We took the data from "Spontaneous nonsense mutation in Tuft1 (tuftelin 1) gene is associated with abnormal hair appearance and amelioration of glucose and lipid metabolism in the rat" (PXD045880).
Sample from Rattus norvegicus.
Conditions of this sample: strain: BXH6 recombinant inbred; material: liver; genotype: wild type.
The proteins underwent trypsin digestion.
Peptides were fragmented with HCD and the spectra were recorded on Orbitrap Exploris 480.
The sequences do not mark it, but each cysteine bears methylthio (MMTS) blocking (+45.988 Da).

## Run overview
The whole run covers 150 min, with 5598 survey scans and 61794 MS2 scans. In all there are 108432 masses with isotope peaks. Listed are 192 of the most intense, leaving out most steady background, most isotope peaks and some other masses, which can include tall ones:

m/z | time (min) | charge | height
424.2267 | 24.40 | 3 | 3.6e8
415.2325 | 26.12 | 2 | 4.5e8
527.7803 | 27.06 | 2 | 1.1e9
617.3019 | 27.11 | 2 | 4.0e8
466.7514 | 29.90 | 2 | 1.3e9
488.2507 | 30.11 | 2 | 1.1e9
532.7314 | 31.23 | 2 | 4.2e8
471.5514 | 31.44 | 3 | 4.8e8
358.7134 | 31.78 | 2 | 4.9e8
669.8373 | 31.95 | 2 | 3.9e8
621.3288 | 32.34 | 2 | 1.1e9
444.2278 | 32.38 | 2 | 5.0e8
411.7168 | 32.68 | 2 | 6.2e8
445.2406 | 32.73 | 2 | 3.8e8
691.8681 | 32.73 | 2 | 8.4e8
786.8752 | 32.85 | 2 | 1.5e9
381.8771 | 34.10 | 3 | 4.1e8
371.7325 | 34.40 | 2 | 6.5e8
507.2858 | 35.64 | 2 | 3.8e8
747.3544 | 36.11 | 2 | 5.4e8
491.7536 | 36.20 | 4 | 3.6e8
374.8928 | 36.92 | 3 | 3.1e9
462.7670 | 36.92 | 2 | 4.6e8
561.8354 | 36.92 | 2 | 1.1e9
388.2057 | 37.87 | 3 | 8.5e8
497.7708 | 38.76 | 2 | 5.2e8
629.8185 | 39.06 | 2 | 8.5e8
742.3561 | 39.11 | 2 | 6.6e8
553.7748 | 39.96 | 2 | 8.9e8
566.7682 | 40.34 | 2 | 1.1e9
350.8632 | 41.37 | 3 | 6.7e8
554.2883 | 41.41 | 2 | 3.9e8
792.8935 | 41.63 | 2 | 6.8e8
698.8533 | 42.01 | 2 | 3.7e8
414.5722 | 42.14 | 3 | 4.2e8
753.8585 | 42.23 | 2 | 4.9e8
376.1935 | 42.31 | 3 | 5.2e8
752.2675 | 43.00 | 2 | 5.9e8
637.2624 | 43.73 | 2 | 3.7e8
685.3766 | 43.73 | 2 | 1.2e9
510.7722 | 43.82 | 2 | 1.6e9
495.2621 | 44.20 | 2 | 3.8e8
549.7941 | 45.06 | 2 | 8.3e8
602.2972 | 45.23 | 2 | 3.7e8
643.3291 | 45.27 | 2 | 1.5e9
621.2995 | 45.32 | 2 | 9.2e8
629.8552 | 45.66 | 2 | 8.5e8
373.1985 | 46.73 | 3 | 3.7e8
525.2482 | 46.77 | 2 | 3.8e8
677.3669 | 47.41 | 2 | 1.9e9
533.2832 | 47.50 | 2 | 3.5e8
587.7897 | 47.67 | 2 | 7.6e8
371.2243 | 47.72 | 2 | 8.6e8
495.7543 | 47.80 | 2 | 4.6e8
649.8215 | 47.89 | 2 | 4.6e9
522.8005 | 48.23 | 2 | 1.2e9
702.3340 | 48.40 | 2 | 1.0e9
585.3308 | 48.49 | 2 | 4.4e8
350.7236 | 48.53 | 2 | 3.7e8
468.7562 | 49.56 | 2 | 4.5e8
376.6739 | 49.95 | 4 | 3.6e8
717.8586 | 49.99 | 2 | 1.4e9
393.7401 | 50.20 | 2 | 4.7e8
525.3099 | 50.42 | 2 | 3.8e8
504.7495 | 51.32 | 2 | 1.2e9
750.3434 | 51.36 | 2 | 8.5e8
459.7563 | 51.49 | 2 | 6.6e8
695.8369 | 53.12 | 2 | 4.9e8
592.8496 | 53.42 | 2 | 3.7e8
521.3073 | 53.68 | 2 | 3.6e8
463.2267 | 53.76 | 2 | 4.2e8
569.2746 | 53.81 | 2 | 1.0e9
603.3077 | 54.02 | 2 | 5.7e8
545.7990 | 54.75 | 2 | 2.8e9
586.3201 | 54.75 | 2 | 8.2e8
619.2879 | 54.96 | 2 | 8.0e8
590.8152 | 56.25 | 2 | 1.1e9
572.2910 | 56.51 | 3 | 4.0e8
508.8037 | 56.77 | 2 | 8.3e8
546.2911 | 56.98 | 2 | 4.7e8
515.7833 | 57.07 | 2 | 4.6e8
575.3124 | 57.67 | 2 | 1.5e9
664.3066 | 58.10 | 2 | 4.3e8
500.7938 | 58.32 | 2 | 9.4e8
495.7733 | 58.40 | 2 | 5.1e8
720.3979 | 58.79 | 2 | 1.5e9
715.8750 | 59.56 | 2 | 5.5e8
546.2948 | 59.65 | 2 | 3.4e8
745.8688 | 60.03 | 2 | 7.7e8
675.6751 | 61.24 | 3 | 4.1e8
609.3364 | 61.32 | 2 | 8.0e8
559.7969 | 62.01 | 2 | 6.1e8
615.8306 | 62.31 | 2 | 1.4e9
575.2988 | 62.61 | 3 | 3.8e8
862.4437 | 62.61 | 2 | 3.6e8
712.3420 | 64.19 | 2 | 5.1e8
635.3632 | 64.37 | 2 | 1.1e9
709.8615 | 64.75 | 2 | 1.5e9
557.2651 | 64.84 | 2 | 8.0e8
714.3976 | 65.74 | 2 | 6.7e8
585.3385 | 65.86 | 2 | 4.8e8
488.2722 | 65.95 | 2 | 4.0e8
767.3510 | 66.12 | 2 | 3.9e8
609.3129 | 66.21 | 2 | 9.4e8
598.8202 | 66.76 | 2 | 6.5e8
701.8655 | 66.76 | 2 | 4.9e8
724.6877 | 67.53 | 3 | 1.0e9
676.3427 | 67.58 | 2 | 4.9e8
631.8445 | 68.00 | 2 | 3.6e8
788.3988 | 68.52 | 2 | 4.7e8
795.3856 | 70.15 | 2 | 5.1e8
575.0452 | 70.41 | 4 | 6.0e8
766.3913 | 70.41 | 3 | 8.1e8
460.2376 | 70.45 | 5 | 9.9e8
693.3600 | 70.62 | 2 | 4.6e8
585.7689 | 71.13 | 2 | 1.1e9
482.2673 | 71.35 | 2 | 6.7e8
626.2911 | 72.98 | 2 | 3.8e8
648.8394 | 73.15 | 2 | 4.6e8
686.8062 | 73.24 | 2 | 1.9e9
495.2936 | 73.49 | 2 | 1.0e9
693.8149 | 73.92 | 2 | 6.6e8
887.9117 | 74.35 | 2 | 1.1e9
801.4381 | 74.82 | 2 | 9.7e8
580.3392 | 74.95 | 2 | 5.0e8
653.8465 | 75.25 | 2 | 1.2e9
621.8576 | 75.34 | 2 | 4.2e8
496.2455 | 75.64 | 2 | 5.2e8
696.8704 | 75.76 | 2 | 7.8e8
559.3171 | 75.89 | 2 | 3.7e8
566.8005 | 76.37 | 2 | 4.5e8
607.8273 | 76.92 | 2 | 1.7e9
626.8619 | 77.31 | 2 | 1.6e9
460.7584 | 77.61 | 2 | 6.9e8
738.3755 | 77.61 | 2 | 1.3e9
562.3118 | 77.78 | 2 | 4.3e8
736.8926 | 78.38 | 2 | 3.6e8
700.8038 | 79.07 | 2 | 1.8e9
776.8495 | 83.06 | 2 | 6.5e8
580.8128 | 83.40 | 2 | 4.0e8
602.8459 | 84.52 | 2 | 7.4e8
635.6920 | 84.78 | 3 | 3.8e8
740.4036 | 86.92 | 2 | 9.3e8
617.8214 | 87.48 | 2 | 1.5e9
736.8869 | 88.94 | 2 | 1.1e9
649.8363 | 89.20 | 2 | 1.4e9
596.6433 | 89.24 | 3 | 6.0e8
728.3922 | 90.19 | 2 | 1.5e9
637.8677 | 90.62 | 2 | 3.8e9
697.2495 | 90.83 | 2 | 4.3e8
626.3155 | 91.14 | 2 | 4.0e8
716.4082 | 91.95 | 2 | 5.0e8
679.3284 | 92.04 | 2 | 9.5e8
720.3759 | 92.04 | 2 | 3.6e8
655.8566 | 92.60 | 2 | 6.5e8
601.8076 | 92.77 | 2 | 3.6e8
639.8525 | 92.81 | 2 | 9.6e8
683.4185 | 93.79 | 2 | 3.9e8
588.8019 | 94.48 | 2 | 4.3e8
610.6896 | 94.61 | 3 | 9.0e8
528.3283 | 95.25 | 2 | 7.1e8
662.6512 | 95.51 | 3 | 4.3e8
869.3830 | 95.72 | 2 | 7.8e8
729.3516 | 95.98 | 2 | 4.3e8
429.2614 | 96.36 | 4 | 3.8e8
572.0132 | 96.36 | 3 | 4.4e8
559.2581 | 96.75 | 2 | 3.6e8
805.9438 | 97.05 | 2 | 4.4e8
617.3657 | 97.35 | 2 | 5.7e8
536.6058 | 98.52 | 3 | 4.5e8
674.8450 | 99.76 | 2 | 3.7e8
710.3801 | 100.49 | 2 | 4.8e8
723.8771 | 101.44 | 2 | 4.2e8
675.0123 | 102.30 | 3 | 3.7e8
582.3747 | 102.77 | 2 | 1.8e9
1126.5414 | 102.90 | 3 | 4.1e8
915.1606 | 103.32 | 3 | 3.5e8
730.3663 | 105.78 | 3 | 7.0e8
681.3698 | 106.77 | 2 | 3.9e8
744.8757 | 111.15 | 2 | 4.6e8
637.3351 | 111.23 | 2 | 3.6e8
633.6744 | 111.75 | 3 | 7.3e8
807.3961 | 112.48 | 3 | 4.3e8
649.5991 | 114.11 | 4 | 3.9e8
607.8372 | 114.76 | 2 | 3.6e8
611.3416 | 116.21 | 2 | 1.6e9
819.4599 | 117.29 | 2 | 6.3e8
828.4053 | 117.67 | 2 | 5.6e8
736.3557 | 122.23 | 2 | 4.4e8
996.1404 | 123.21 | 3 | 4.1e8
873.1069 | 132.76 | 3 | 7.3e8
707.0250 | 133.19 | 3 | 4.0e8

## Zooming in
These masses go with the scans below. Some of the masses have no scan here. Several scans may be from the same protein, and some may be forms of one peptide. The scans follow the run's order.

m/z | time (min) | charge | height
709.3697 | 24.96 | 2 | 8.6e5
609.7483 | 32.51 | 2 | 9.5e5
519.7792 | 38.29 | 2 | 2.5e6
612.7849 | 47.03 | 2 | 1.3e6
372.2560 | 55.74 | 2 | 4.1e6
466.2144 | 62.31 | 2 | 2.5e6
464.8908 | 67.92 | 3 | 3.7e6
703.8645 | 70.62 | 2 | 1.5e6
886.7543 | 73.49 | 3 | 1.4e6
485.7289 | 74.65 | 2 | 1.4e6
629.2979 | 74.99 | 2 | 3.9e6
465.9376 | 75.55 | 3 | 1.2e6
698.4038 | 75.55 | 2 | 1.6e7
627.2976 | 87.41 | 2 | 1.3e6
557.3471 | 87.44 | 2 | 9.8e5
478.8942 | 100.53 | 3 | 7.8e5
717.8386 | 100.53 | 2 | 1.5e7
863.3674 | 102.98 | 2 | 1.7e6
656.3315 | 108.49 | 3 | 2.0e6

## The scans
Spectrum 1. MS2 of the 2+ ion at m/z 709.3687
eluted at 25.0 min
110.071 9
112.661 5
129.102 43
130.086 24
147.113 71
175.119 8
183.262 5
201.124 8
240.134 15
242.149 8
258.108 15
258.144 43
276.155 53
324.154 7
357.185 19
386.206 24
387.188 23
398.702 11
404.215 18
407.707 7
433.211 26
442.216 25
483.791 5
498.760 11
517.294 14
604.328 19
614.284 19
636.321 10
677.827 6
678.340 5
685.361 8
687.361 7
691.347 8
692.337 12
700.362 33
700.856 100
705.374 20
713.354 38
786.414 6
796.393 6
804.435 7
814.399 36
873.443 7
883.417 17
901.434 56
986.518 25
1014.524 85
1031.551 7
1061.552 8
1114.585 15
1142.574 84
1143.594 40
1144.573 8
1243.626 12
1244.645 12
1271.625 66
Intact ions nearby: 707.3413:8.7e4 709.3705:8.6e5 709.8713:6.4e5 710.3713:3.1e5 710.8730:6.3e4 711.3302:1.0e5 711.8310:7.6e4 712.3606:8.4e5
Candidate peptides:
- RAEQEVTSLQEK (confidence 0.99)
Peaks accounted for: 129.102 is y1-H2O, 130.086 is y1-NH3, 147.113 is y1, 201.124 is internal VT, 242.149 is internal LQ, 258.108 is internal EQ, 258.144 is y2-H2O, 276.155 is y2, 357.185 is b3, 386.206 is y3-H2O, 387.188 is y3-NH3, 398.702 is b7-H2O++, 404.215 is y3, 407.707 is b7++, 442.216 is b8-H2O++, 498.760 is b9-H2O++, 517.294 is y4, 604.328 is y5, 614.284 is b5, 636.321 is b11++, 685.361 is a6, 687.361 is y6-H2O, 700.362 is parent-H2O++, 700.856 is parent-NH3++, 705.374 is y6, 713.354 is b6, 786.414 is a7, 796.393 is b7-H2O, 804.435 is y7, 814.399 is b7, 873.443 is a8, 883.417 is b8-H2O, 901.434 is b8, 986.518 is a9, 1014.524 is b9, 1061.552 is y9, 1114.585 is a10, 1142.574 is b10, 1243.626 is y11-H2O, 1271.625 is b11

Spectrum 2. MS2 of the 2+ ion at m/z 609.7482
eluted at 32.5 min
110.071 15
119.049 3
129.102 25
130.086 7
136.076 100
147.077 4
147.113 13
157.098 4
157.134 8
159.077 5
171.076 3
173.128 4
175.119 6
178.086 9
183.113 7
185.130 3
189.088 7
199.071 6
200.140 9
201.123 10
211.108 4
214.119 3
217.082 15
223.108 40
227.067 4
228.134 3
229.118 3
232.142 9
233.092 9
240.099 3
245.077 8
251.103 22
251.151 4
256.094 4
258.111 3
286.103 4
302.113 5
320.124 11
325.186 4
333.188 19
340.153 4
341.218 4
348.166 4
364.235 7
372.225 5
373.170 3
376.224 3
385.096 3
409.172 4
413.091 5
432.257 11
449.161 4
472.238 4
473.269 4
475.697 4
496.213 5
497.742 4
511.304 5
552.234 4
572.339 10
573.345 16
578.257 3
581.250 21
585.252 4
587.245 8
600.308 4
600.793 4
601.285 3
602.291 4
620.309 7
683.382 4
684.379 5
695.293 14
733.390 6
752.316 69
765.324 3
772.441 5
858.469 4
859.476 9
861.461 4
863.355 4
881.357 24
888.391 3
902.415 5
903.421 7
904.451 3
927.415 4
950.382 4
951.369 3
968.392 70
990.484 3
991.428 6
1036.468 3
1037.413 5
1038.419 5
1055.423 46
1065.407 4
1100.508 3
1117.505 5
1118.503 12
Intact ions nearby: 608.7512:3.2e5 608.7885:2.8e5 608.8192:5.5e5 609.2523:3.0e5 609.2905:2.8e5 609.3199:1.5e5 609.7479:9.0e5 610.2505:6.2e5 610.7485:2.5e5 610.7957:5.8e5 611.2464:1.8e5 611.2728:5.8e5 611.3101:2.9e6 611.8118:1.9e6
Candidate peptides:
- YSSEGNCVTGR (confidence 0.99)
Peaks accounted for: 136.076 is immonium Y, 159.077 is internal TG, 173.128 is internal VT-CO, 175.119 is y1, 183.113 is internal VT-H2O, 189.088 is internal SE-CO, 199.071 is internal SE-H2O, 201.123 is internal VT, 217.082 is internal SE, 223.108 is a2, 232.142 is y2, 233.092 is b2-H2O, 251.103 is b2, 320.124 is b3-H2O, 333.188 is y3, 432.257 is y4, 449.161 is b4-H2O, 475.697 is y9-H2O++, 581.250 is y5, 695.293 is y6, 752.316 is y7, 863.355 is y8-H2O, 881.357 is y8, 950.382 is y9-H2O, 951.369 is y9-NH3, 968.392 is y9, 1037.413 is y10-H2O, 1038.419 is y10-H2O iso1, 1055.423 is y10

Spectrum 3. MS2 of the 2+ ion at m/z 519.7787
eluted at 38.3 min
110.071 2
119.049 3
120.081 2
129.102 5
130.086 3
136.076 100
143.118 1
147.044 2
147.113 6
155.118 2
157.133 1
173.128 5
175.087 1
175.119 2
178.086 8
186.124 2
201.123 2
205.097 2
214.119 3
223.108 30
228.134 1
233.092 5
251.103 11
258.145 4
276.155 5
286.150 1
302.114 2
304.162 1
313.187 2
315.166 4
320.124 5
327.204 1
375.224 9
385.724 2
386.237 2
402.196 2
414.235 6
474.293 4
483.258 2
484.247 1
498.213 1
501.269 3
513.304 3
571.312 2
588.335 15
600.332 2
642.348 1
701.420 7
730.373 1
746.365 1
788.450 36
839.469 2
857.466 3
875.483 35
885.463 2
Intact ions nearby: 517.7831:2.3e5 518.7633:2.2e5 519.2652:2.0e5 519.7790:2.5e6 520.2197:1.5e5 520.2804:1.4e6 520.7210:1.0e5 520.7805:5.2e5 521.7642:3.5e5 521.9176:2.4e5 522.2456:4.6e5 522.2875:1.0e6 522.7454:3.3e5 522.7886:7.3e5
Candidate peptides:
- YSSINVVEK (confidence 0.99)
Peaks accounted for: 129.102 is y1-H2O, 130.086 is y1-NH3, 136.076 is immonium Y, 147.113 is y1, 173.128 is internal SI-CO, 186.124 is internal NV-CO, 201.123 is internal SI, 214.119 is internal NV, 223.108 is a2, 228.134 is internal IN, 233.092 is b2-H2O, 251.103 is b2, 258.145 is y2-H2O, 276.155 is y2, 313.187 is internal NVV, 315.166 is internal SIN, 320.124 is b3-H2O, 327.204 is internal INV, 375.224 is y3, 385.724 is y7-H2O++, 402.196 is internal SSIN, 414.235 is internal SINV, 474.293 is y4, 571.312 is y5-NH3, 588.335 is y5, 701.420 is y6, 746.365 is b7-NH3, 788.450 is y7, 857.466 is y8-H2O, 875.483 is y8

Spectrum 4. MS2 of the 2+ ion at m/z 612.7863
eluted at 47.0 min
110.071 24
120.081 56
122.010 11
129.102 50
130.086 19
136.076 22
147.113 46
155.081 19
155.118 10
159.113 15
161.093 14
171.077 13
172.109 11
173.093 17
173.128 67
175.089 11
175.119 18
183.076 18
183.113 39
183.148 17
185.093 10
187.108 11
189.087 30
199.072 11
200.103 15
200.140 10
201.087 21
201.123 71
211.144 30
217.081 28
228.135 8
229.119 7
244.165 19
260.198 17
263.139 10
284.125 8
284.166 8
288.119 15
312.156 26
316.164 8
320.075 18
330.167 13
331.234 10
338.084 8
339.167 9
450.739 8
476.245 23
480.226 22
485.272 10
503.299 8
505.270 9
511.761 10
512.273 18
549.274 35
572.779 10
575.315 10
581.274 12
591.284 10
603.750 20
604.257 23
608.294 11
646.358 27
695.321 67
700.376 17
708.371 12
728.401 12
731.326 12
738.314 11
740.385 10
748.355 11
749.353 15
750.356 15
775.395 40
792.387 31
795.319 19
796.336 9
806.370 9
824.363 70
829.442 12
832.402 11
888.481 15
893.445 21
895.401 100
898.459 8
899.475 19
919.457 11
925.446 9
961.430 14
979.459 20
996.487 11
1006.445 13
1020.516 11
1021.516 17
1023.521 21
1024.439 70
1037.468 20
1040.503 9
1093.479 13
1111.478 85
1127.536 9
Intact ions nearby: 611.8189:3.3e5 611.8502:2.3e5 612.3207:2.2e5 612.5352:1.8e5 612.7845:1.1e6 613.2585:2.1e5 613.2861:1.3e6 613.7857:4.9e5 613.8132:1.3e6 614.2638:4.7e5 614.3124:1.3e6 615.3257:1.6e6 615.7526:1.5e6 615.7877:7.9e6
Candidate peptides:
- LSEAESQCALK (confidence 0.99)
Peaks accounted for: 129.102 is y1-H2O, 130.086 is y1-NH3, 147.113 is y1, 173.128 is a2, 183.113 is b2-H2O, 201.123 is b2, 260.198 is y2, 288.119 is internal SEA, 312.156 is b3-H2O, 330.167 is b3, 331.234 is y3, 480.226 is y4, 608.294 is y5, 695.321 is y6, 824.363 is y7, 895.401 is y8, 1024.439 is y9, 1111.478 is y10

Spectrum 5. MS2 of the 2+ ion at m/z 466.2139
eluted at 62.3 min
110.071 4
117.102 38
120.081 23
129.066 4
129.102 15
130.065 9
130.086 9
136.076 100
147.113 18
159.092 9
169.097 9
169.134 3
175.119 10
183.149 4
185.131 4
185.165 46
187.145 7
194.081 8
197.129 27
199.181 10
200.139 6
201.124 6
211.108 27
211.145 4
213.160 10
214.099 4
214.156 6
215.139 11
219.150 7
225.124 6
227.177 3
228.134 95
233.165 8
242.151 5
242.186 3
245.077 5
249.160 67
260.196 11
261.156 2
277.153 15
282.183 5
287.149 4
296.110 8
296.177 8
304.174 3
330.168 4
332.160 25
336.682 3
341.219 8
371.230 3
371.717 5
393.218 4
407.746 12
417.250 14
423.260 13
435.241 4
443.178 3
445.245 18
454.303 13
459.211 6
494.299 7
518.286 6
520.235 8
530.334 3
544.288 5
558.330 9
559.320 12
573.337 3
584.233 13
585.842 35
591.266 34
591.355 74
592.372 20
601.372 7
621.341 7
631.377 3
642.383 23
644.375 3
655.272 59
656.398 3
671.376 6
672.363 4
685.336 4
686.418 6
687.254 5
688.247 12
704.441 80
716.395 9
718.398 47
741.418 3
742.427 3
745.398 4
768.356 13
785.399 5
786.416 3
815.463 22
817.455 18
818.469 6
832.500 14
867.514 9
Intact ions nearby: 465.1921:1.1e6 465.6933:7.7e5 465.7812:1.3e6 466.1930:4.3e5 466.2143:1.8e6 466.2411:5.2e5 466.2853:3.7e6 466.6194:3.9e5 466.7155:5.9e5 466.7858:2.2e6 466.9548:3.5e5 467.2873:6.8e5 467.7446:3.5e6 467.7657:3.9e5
Candidate peptides:
- YLACLM(ox)R (confidence 0.99)
Peaks accounted for: 136.076 is immonium Y, 175.119 is y1, 249.160 is a2, 277.153 is b2, 435.241 is y3, 520.235 is y4-CH4SO, 584.233 is y4, 655.272 is y5, 768.356 is y6

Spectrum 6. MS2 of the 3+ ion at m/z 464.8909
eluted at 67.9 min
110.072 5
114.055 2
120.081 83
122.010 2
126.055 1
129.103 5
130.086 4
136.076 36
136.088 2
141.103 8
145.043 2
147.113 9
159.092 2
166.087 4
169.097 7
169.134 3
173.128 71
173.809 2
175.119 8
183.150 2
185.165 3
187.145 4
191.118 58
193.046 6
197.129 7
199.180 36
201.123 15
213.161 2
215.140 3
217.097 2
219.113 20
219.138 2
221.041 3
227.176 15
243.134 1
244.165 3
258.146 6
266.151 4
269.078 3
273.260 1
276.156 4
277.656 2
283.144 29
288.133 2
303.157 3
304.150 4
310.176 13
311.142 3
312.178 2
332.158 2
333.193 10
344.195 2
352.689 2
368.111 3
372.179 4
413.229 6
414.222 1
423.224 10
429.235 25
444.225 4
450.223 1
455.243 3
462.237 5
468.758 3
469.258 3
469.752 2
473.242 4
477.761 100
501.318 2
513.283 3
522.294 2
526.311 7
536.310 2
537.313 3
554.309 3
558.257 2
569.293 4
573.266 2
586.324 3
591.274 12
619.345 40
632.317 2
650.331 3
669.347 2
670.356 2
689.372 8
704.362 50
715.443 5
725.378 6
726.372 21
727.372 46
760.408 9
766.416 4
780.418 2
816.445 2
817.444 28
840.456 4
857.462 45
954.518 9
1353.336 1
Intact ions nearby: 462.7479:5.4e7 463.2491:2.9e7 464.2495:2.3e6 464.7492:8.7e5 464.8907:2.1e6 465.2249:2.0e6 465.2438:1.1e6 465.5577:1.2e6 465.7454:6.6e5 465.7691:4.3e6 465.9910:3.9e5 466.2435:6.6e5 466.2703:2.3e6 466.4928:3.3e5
Candidate peptides:
- AFCAPPAYLTHR (confidence 0.99)
Peaks accounted for: 110.072 is immonium H, 120.081 is immonium F, 136.076 is immonium Y, 141.103 is internal AP-CO, 169.097 is internal AP, 175.119 is y1, 187.145 is internal LT-CO, 191.118 is a2, 193.046 is internal CA-CO, 197.129 is internal LT-H2O, 215.140 is internal LT, 219.113 is b2, 221.041 is internal CA, 266.151 is internal APP, 312.178 is y2, 332.158 is internal PAY, 368.111 is b3, 413.229 is y3, 429.235 is y7++, 468.758 is y8-H2O++, 469.258 is y8-H2O++ iso1, 477.761 is y8++, 513.283 is y9++, 526.311 is y4, 689.372 is y5, 760.408 is y6, 857.462 is y7, 954.518 is y8
Further peaks fit a co-eluting peptide: YFPVFEK (2+), giving 147.113 is y1, 276.156 is y2, 311.142 is b2, 423.224 is y3, 522.294 is y4, 619.345 is y5, 766.416 is y6

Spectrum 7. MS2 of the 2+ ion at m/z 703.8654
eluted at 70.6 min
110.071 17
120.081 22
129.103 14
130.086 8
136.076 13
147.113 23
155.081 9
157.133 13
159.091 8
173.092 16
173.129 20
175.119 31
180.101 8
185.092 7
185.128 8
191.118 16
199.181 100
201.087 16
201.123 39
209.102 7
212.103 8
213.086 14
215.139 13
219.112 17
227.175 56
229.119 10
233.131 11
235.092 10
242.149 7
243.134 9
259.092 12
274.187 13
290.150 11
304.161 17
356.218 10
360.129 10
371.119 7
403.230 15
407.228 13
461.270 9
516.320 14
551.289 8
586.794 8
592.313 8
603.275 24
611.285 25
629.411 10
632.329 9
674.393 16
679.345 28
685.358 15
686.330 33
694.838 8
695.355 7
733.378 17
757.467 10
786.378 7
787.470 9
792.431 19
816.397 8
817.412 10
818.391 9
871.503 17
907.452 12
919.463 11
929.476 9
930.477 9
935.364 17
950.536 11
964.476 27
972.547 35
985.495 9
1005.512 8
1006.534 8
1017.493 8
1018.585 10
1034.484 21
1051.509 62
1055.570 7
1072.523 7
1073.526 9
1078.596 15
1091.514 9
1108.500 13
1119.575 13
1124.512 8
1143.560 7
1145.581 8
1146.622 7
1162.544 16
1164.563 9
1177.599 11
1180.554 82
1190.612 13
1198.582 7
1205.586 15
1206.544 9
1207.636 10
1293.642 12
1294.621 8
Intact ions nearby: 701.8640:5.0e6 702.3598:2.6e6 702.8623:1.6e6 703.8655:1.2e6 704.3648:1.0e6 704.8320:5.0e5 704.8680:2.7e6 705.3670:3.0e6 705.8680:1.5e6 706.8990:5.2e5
Candidate peptides:
- LLESGDLSMNSIK (confidence 0.99)
Peaks accounted for: 129.103 is y1-H2O, 130.086 is y1-NH3, 147.113 is y1, 199.181 is a2, 227.175 is b2, 356.218 is b3, 461.270 is y4, 592.313 is y5, 679.345 is y6, 695.355 is parent-NH3++, 792.431 is y7, 907.452 is y8, 964.476 is y9, 1034.484 is y10-NH3, 1051.509 is y10, 1162.544 is y11-H2O, 1180.554 is y11, 1293.642 is y12

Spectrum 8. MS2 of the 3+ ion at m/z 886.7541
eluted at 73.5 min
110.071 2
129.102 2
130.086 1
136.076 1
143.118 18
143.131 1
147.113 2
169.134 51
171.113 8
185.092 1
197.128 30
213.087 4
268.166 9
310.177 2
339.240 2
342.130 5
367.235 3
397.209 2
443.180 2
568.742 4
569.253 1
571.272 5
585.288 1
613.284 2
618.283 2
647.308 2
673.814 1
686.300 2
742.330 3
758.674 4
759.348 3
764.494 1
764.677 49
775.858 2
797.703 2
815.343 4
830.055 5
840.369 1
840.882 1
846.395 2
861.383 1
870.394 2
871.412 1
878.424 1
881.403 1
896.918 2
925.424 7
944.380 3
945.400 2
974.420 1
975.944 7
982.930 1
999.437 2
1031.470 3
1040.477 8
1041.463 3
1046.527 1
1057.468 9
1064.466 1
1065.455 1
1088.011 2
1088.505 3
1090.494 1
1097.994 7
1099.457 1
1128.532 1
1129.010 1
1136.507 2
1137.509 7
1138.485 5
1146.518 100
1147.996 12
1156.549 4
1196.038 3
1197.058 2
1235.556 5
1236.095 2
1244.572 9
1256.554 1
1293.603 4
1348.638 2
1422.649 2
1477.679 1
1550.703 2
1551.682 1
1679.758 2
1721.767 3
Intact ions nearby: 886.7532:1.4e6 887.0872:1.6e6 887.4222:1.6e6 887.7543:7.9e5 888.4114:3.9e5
Candidate peptides:
- AVPVPDETGLEQEHVLEEDSSSYK (confidence 0.99)
Peaks accounted for: 110.071 is immonium H, 129.102 is y1-H2O, 130.086 is y1-NH3, 136.076 is immonium Y, 143.118 is a2, 147.113 is y1, 169.134 is internal VP-CO, 171.113 is b2, 185.092 is internal PD-CO, 197.128 is internal VP, 213.087 is internal PD, 268.166 is b3, 310.177 is y2, 339.240 is a4, 342.130 is internal PDE, 367.235 is b4, 397.209 is y3, 443.180 is internal PDET, 571.272 is y5, 613.284 is internal PDETGL, 647.308 is y11++, 686.300 is y6, 775.858 is y13++, 797.703 is y21+++, 815.343 is y7, 830.055 is y22+++, 840.369 is y14++, 896.918 is y15++, 925.424 is y16++, 944.380 is y8, 975.944 is y17++, 1031.470 is y18-H2O++, 1040.477 is y18++, 1057.468 is y9, 1088.011 is b20++, 1088.505 is b20++ iso1, 1097.994 is y19++, 1137.509 is y20-H2O++, 1146.518 is y20++, 1156.549 is y10, 1196.038 is y21++, 1235.556 is y22-H2O++, 1244.572 is y22++, 1256.554 is b23++, 1293.603 is y11, 1348.638 is b13-NH3, 1422.649 is y12, 1550.703 is y13, 1679.758 is y14

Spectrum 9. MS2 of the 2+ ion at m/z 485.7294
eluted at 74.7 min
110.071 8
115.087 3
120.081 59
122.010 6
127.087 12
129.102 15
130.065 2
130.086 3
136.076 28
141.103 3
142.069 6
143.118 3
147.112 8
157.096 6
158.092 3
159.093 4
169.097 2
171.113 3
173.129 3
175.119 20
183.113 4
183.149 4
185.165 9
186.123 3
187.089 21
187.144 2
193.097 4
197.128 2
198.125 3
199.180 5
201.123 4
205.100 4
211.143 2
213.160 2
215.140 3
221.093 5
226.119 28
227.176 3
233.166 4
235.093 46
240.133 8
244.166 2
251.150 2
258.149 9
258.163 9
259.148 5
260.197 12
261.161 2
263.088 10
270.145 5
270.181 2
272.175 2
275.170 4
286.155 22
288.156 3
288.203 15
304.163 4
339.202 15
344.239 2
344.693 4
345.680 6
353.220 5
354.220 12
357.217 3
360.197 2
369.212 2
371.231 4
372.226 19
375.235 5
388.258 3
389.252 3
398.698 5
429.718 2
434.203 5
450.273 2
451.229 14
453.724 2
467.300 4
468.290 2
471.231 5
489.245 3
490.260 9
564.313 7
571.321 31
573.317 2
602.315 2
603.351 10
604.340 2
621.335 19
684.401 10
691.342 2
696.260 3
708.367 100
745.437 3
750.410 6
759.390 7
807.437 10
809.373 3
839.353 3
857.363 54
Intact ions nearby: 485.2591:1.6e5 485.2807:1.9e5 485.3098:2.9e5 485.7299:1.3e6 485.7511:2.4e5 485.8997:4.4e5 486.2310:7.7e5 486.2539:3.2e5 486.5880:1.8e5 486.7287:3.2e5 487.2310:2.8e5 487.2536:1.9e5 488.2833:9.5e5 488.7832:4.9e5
Candidate peptides:
- LCSGLFER (confidence 0.99)
Peaks accounted for: 120.081 is immonium F, 143.118 is internal GL-CO, 158.092 is y1-NH3, 171.113 is internal GL, 175.119 is y1, 233.166 is internal LF-CO, 235.093 is a2, 261.161 is internal LF, 263.088 is b2, 304.163 is y2, 345.680 is y6-H2O++, 434.203 is y3-NH3, 451.229 is y3, 564.313 is y4, 621.335 is y5, 691.342 is y6-NH3, 708.367 is y6, 839.353 is y7-H2O, 857.363 is y7
Further peaks fit a co-eluting peptide: YGFIDLSR (2+), giving 221.093 is b2, 375.235 is y3, 490.260 is y4, 750.410 is y6, 807.437 is y7

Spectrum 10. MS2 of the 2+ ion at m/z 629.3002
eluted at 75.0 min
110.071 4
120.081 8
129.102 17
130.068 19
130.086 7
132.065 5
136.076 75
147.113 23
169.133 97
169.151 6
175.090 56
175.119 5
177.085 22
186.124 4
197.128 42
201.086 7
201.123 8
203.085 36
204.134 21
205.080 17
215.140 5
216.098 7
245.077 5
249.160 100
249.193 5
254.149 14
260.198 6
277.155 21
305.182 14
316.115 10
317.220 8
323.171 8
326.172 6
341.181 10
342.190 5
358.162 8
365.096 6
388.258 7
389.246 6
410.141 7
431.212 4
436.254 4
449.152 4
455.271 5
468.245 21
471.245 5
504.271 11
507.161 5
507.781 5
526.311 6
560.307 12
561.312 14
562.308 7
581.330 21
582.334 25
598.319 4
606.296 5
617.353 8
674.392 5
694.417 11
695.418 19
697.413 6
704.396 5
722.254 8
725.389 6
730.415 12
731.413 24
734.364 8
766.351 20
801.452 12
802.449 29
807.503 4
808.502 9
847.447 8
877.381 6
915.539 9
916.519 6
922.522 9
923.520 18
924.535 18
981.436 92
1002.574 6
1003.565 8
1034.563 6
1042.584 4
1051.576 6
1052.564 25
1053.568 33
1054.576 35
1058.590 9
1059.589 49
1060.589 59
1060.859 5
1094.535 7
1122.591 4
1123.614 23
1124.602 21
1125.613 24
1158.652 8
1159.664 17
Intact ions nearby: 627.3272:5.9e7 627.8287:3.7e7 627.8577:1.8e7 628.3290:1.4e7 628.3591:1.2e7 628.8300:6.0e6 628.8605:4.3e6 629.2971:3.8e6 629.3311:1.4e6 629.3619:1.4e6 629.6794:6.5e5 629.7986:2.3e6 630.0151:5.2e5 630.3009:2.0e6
Candidate peptides:
- YISQCIDEIK (confidence 0.99)
Peaks accounted for: 129.102 is y1-H2O, 130.086 is y1-NH3, 136.076 is immonium Y, 147.113 is y1, 249.160 is a2, 260.198 is y2, 277.155 is b2, 358.162 is internal IDE, 365.096 is internal SQC, 389.246 is y3, 471.245 is internal IDEI, 504.271 is y4, 507.161 is internal CIDE, 617.353 is y5, 766.351 is y6, 877.381 is y7-NH3, 981.436 is y8, 1094.535 is y9

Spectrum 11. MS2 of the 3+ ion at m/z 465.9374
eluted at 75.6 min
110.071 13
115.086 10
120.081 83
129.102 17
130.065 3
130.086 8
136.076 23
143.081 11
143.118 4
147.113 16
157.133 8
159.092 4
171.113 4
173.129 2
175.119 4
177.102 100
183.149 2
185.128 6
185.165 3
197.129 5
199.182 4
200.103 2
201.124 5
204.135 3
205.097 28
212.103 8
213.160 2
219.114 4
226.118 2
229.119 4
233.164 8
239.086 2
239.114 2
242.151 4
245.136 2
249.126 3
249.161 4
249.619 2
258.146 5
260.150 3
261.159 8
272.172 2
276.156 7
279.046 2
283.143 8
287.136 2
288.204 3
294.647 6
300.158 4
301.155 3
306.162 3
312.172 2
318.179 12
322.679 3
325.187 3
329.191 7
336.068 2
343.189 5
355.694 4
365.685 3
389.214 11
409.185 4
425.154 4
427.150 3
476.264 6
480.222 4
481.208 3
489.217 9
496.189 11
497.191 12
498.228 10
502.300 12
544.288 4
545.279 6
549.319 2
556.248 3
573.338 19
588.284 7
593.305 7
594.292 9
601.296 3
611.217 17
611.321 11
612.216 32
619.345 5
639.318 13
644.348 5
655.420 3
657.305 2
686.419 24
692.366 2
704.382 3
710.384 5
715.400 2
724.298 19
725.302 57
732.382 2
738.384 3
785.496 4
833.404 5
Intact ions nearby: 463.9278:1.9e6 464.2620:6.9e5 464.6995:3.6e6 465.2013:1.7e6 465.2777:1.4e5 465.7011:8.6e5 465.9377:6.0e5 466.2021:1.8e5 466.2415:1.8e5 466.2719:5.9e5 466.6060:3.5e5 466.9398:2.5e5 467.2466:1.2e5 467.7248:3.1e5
Candidate peptides:
- QASPNIVIALAGNK (confidence 0.99)
Peaks accounted for: 129.102 is y1-H2O, 130.086 is y1-NH3, 147.113 is y1, 200.103 is b2, 261.159 is y2, 287.136 is b3, 301.155 is y3-NH3, 318.179 is y3, 389.214 is y4, 480.222 is b5-H2O, 481.208 is b5-NH3, 498.228 is b5, 502.300 is y5, 573.338 is y6, 593.305 is b6-H2O, 594.292 is b6-NH3, 611.321 is b6, 686.419 is y7, 692.366 is b7-H2O, 710.384 is b7, 785.496 is y8
Further peaks fit a co-eluting peptide: GFLDACEK (2+), giving 205.097 is b2, 276.156 is y2, 425.154 is y3, 496.189 is y4, 611.217 is y5, 724.298 is y6

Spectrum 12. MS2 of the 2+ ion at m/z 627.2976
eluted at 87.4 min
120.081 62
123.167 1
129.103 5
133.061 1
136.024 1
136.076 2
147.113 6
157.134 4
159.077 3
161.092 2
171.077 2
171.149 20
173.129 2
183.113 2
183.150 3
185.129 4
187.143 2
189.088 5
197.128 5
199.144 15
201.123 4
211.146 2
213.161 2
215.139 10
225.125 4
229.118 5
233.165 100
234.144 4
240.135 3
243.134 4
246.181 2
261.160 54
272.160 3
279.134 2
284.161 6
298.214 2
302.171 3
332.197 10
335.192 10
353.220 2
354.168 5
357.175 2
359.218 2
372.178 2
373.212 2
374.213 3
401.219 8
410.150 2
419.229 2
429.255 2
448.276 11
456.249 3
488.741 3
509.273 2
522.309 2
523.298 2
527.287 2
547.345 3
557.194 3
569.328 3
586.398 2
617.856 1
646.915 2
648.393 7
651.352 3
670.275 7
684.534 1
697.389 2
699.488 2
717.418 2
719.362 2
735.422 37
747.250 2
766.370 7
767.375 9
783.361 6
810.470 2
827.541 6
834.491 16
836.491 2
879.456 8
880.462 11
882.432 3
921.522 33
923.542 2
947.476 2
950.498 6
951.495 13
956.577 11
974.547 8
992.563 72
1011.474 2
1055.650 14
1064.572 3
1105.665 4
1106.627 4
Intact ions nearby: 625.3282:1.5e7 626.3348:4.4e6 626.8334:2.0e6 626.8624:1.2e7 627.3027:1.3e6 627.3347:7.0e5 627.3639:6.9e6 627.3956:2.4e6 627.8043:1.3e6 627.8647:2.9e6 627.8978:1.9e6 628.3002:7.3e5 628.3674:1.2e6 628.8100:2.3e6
Candidate peptides:
- ELEVLLM(ox)CNK (confidence 0.90)
Peaks accounted for: 129.103 is y1-H2O, 147.113 is y1, 215.139 is a2, 225.125 is b2-H2O, 243.134 is b2, 261.160 is y2, 354.168 is b3-H2O, 372.178 is b3, 410.150 is y3, 557.194 is y4, 670.275 is y5, 719.362 is y6-CH4SO, 783.361 is y6, 882.432 is y7, 947.476 is y8-CH4SO, 1011.474 is y8
Further peaks fit a co-eluting peptide: FLASVSTVLTSK (2+), giving 234.144 is y2, 332.197 is b3, 335.192 is y3, 419.229 is b4, 448.276 is y4, 547.345 is y5, 648.393 is y6, 992.563 is y10

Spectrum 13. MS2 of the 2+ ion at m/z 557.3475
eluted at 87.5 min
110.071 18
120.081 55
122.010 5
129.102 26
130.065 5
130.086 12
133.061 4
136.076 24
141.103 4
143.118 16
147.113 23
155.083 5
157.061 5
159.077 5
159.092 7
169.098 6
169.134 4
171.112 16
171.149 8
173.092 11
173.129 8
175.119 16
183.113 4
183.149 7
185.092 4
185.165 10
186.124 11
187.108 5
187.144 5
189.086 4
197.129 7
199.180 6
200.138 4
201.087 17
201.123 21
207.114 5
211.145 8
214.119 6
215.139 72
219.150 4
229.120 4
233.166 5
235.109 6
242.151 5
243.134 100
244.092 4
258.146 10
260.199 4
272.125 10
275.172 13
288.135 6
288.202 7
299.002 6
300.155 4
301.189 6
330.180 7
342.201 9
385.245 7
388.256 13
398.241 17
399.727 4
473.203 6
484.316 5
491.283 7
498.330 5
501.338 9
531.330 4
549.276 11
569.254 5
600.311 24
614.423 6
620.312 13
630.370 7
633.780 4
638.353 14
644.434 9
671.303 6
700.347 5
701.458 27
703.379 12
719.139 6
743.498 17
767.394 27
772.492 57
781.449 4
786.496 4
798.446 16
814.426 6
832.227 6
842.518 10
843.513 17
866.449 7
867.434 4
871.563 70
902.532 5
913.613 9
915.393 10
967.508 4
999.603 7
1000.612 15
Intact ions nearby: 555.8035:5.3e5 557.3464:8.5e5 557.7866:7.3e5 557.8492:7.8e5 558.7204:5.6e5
Candidate peptides:
- LEVASLLLQK (confidence 0.99)
Peaks accounted for: 129.102 is y1-H2O, 130.086 is y1-NH3, 147.113 is y1, 215.139 is a2, 243.134 is b2, 258.146 is y2-NH3, 275.172 is y2, 300.155 is internal EVA, 342.201 is b3, 385.245 is internal ASLL, 388.256 is y3, 484.316 is y4-NH3, 501.338 is y4, 614.423 is y5, 701.458 is y6, 772.492 is y7, 871.563 is y8, 1000.612 is y9

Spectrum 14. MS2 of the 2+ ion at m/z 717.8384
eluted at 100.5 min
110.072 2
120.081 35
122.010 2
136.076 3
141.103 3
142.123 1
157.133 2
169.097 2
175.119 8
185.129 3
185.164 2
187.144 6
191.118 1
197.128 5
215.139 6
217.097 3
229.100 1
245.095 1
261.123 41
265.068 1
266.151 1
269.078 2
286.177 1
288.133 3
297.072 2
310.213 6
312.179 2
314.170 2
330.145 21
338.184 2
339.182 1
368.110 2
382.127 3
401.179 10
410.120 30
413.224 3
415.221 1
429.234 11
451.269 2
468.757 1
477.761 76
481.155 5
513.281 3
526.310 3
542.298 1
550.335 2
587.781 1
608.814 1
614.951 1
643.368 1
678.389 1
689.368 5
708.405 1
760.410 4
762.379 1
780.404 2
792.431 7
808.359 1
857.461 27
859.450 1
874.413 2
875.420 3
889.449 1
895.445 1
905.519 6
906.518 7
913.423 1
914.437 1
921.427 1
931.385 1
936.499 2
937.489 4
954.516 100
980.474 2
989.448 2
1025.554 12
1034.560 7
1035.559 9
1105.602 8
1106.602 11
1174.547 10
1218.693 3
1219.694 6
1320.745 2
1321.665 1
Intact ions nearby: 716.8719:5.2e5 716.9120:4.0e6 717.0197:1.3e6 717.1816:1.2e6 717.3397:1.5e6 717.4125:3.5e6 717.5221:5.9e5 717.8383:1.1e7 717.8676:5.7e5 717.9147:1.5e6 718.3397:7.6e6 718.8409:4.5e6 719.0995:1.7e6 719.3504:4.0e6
Compared with scan 6, this peptide measures about 42.01 Da heavier. Recurring here: that scan's y4, y5, y6, y7, y7++, y8, y8++ and y9++. Moved by the same mass: that scan's b2 to 261.123, b3 to 410.120.
Candidate peptides:
- (ac)-AFCAPPAYLTHR (confidence 0.99)
Peaks accounted for: 110.072 is immonium H, 120.081 is immonium F, 136.076 is immonium Y, 141.103 is internal AP-CO, 169.097 is internal AP, 175.119 is y1, 261.123 is b2, 266.151 is internal APP, 269.078 is internal FC-CO, 297.072 is internal FC, 312.179 is y2, 368.110 is internal FCA, 382.127 is a3, 410.120 is b3, 413.224 is y3, 429.234 is y7++, 468.757 is y8-H2O++, 477.761 is y8++, 481.155 is b4, 513.281 is y9++, 526.310 is y4, 542.298 is internal PPAYL, 587.781 is y10++, 689.368 is y5, 760.410 is y6, 857.461 is y7, 936.499 is y8-H2O, 937.489 is y8-NH3, 954.516 is y8, 1025.554 is y9, 1174.547 is y10
Further peaks fit a co-eluting peptide: LTLAELNQVLYR (2+), giving 215.139 is b2, 338.184 is y2, 451.269 is y3, 550.335 is y4, 678.389 is y5, 792.431 is y6, 905.519 is y7, 1034.560 is y8, 1105.602 is y9

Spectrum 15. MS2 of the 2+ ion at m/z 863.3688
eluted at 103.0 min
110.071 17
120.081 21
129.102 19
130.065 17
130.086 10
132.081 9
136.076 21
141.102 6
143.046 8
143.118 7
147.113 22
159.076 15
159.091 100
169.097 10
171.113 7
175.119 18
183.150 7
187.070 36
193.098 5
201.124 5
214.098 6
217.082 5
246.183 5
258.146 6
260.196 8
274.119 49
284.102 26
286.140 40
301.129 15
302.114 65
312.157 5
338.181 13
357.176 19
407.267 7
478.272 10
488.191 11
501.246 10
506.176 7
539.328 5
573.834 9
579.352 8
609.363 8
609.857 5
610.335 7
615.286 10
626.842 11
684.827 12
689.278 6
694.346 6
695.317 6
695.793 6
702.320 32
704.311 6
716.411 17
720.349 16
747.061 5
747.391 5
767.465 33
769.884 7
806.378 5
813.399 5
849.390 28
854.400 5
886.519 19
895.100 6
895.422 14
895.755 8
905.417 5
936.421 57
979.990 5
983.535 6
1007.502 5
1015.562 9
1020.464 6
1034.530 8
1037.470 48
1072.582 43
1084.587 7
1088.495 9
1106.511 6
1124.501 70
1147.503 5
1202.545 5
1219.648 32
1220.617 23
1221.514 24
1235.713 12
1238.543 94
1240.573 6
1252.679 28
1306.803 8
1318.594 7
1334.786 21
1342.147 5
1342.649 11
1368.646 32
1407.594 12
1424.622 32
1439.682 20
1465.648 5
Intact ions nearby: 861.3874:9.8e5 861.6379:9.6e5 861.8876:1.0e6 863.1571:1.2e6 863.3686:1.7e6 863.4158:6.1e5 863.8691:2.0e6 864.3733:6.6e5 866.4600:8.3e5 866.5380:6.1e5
Candidate peptides:
- DWWNSTSFSNYYR (confidence 0.99)
Peaks accounted for: 120.081 is immonium F, 136.076 is immonium Y, 159.091 is immonium W, 175.119 is y1, 274.119 is a2, 284.102 is b2-H2O, 301.129 is internal WN, 302.114 is b2, 338.181 is y2, 488.191 is b3, 501.246 is y3, 615.286 is y4, 702.320 is y5, 849.390 is y6, 936.421 is y7, 1037.470 is y8, 1124.501 is y9, 1221.514 is y10-NH3, 1238.543 is y10, 1407.594 is y11-NH3, 1424.622 is y11

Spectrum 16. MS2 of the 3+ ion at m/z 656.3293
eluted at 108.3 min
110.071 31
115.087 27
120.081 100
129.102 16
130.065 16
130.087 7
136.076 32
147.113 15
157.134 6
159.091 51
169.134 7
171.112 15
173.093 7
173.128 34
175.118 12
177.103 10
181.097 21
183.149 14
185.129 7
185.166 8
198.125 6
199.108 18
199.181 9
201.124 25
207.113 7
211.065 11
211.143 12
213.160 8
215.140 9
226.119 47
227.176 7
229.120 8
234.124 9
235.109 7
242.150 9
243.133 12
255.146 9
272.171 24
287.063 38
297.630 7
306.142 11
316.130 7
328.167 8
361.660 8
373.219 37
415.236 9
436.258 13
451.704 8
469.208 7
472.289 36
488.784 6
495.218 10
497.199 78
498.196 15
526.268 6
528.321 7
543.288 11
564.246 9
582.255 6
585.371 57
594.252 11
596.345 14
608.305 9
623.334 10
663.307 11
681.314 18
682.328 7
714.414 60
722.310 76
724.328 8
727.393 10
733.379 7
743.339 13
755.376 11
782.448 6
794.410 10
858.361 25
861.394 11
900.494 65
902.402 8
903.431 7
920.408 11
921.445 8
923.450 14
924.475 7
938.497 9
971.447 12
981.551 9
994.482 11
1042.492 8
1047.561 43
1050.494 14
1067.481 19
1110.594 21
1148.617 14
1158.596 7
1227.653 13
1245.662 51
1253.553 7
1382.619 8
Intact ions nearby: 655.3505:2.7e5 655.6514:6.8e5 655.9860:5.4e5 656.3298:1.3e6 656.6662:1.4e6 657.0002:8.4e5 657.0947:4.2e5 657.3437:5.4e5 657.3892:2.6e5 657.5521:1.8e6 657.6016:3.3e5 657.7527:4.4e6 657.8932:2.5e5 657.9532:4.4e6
Candidate peptides:
- HCPLPQPTFWELVTPR (confidence 0.99)
Peaks accounted for: 110.071 is immonium H, 120.081 is immonium F, 159.091 is immonium W, 171.112 is internal PT-CO, 173.128 is internal VT-CO, 175.118 is y1, 181.097 is internal PT-H2O, 183.149 is internal PL-CO, 185.166 is internal LV-CO, 198.125 is internal PQ-CO, 199.108 is internal PT, 201.124 is internal VT, 211.143 is internal PL, 213.160 is internal LV, 215.140 is internal EL-CO, 226.119 is internal PQ, 243.133 is internal EL, 255.146 is y2-NH3, 272.171 is y2, 287.063 is b2, 297.630 is b5++, 316.130 is internal WE, 361.660 is b6++, 373.219 is y3, 436.258 is internal PLPQ, 451.704 is b8-H2O++, 469.208 is a4, 472.289 is y4, 497.199 is b4, 564.246 is internal TFWE, 585.371 is y5, 594.252 is b5, 623.334 is y10++, 714.414 is y6, 722.310 is b6, 900.494 is y7, 902.402 is b8-H2O, 920.408 is b8, 1047.561 is y8, 1067.481 is b9, 1148.617 is y9, 1227.653 is y10-H2O, 1245.662 is y10, 1253.553 is b10

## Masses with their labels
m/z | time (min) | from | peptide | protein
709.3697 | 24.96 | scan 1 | RAEQEVTSLQEK | Evi5
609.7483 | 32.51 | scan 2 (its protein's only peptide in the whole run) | YSSEGNCVTGR | UPAR/Ly6 domain-containing protein (A0ABK0LEM8) (rests on one peptide)
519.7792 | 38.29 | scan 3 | YSSINVVEK | Bcap29
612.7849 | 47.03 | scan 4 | LSEAESQCALK | Evi5
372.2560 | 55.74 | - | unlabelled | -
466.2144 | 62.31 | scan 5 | YLACLM(ox)R | Ndufb9
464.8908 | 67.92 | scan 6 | AFCAPPAYLTHR | Ndufb9
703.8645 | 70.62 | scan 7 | LLESGDLSMNSIK | Ap3d1
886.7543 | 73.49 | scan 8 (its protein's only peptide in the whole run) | AVPVPDETGLEQEHVLEEDSSSYK | Casp8 (rests on one peptide)
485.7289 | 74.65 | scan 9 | LCSGLFER | Kif13b
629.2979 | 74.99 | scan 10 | YISQCIDEIK | Ap3d1
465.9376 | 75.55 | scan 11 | QASPNIVIALAGNK | a variant or close relative of Rab5a
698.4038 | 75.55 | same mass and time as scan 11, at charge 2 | QASPNIVIALAGNK | a variant or close relative of Rab5a
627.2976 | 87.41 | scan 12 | ELEVLLM(ox)CNK | Rpl32
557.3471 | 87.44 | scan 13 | LEVASLLLQK | Ank3 (or a close relative)
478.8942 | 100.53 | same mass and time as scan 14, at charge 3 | (ac)-AFCAPPAYLTHR | Ndufb9
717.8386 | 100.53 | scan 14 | (ac)-AFCAPPAYLTHR | Ndufb9
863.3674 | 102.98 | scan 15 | DWWNSTSFSNYYR | Soat2
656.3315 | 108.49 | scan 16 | HCPLPQPTFWELVTPR | Soat2

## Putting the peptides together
- Scans 1 and 4: 2 peptides of Ecotropic viral integration site 5 (Evi5, A0A8I5ZM01). These scans cover residues 560-570 and 691-702 of its 897 residues.
- Scans 5, 6 and 14: 2 peptides of NADH dehydrogenase [ubiquinone] 1 beta subcomplex subunit 9 (Ndufb9, B5DER0). These scans cover residues 2-13 and 39-45 of its 179 residues.
- Scans 7 and 10: 2 peptides of AP-3 complex subunit delta-1 (Ap3d1, F7F0K5). These scans cover residues 35-44 and 1112-1124 of its 1204 residues.
- Scans 15 and 16: 2 peptides of Sterol O-acyltransferase 2 (Soat2, Q7TQM4). These scans cover residues 382-394 and 503-518 of its 524 residues.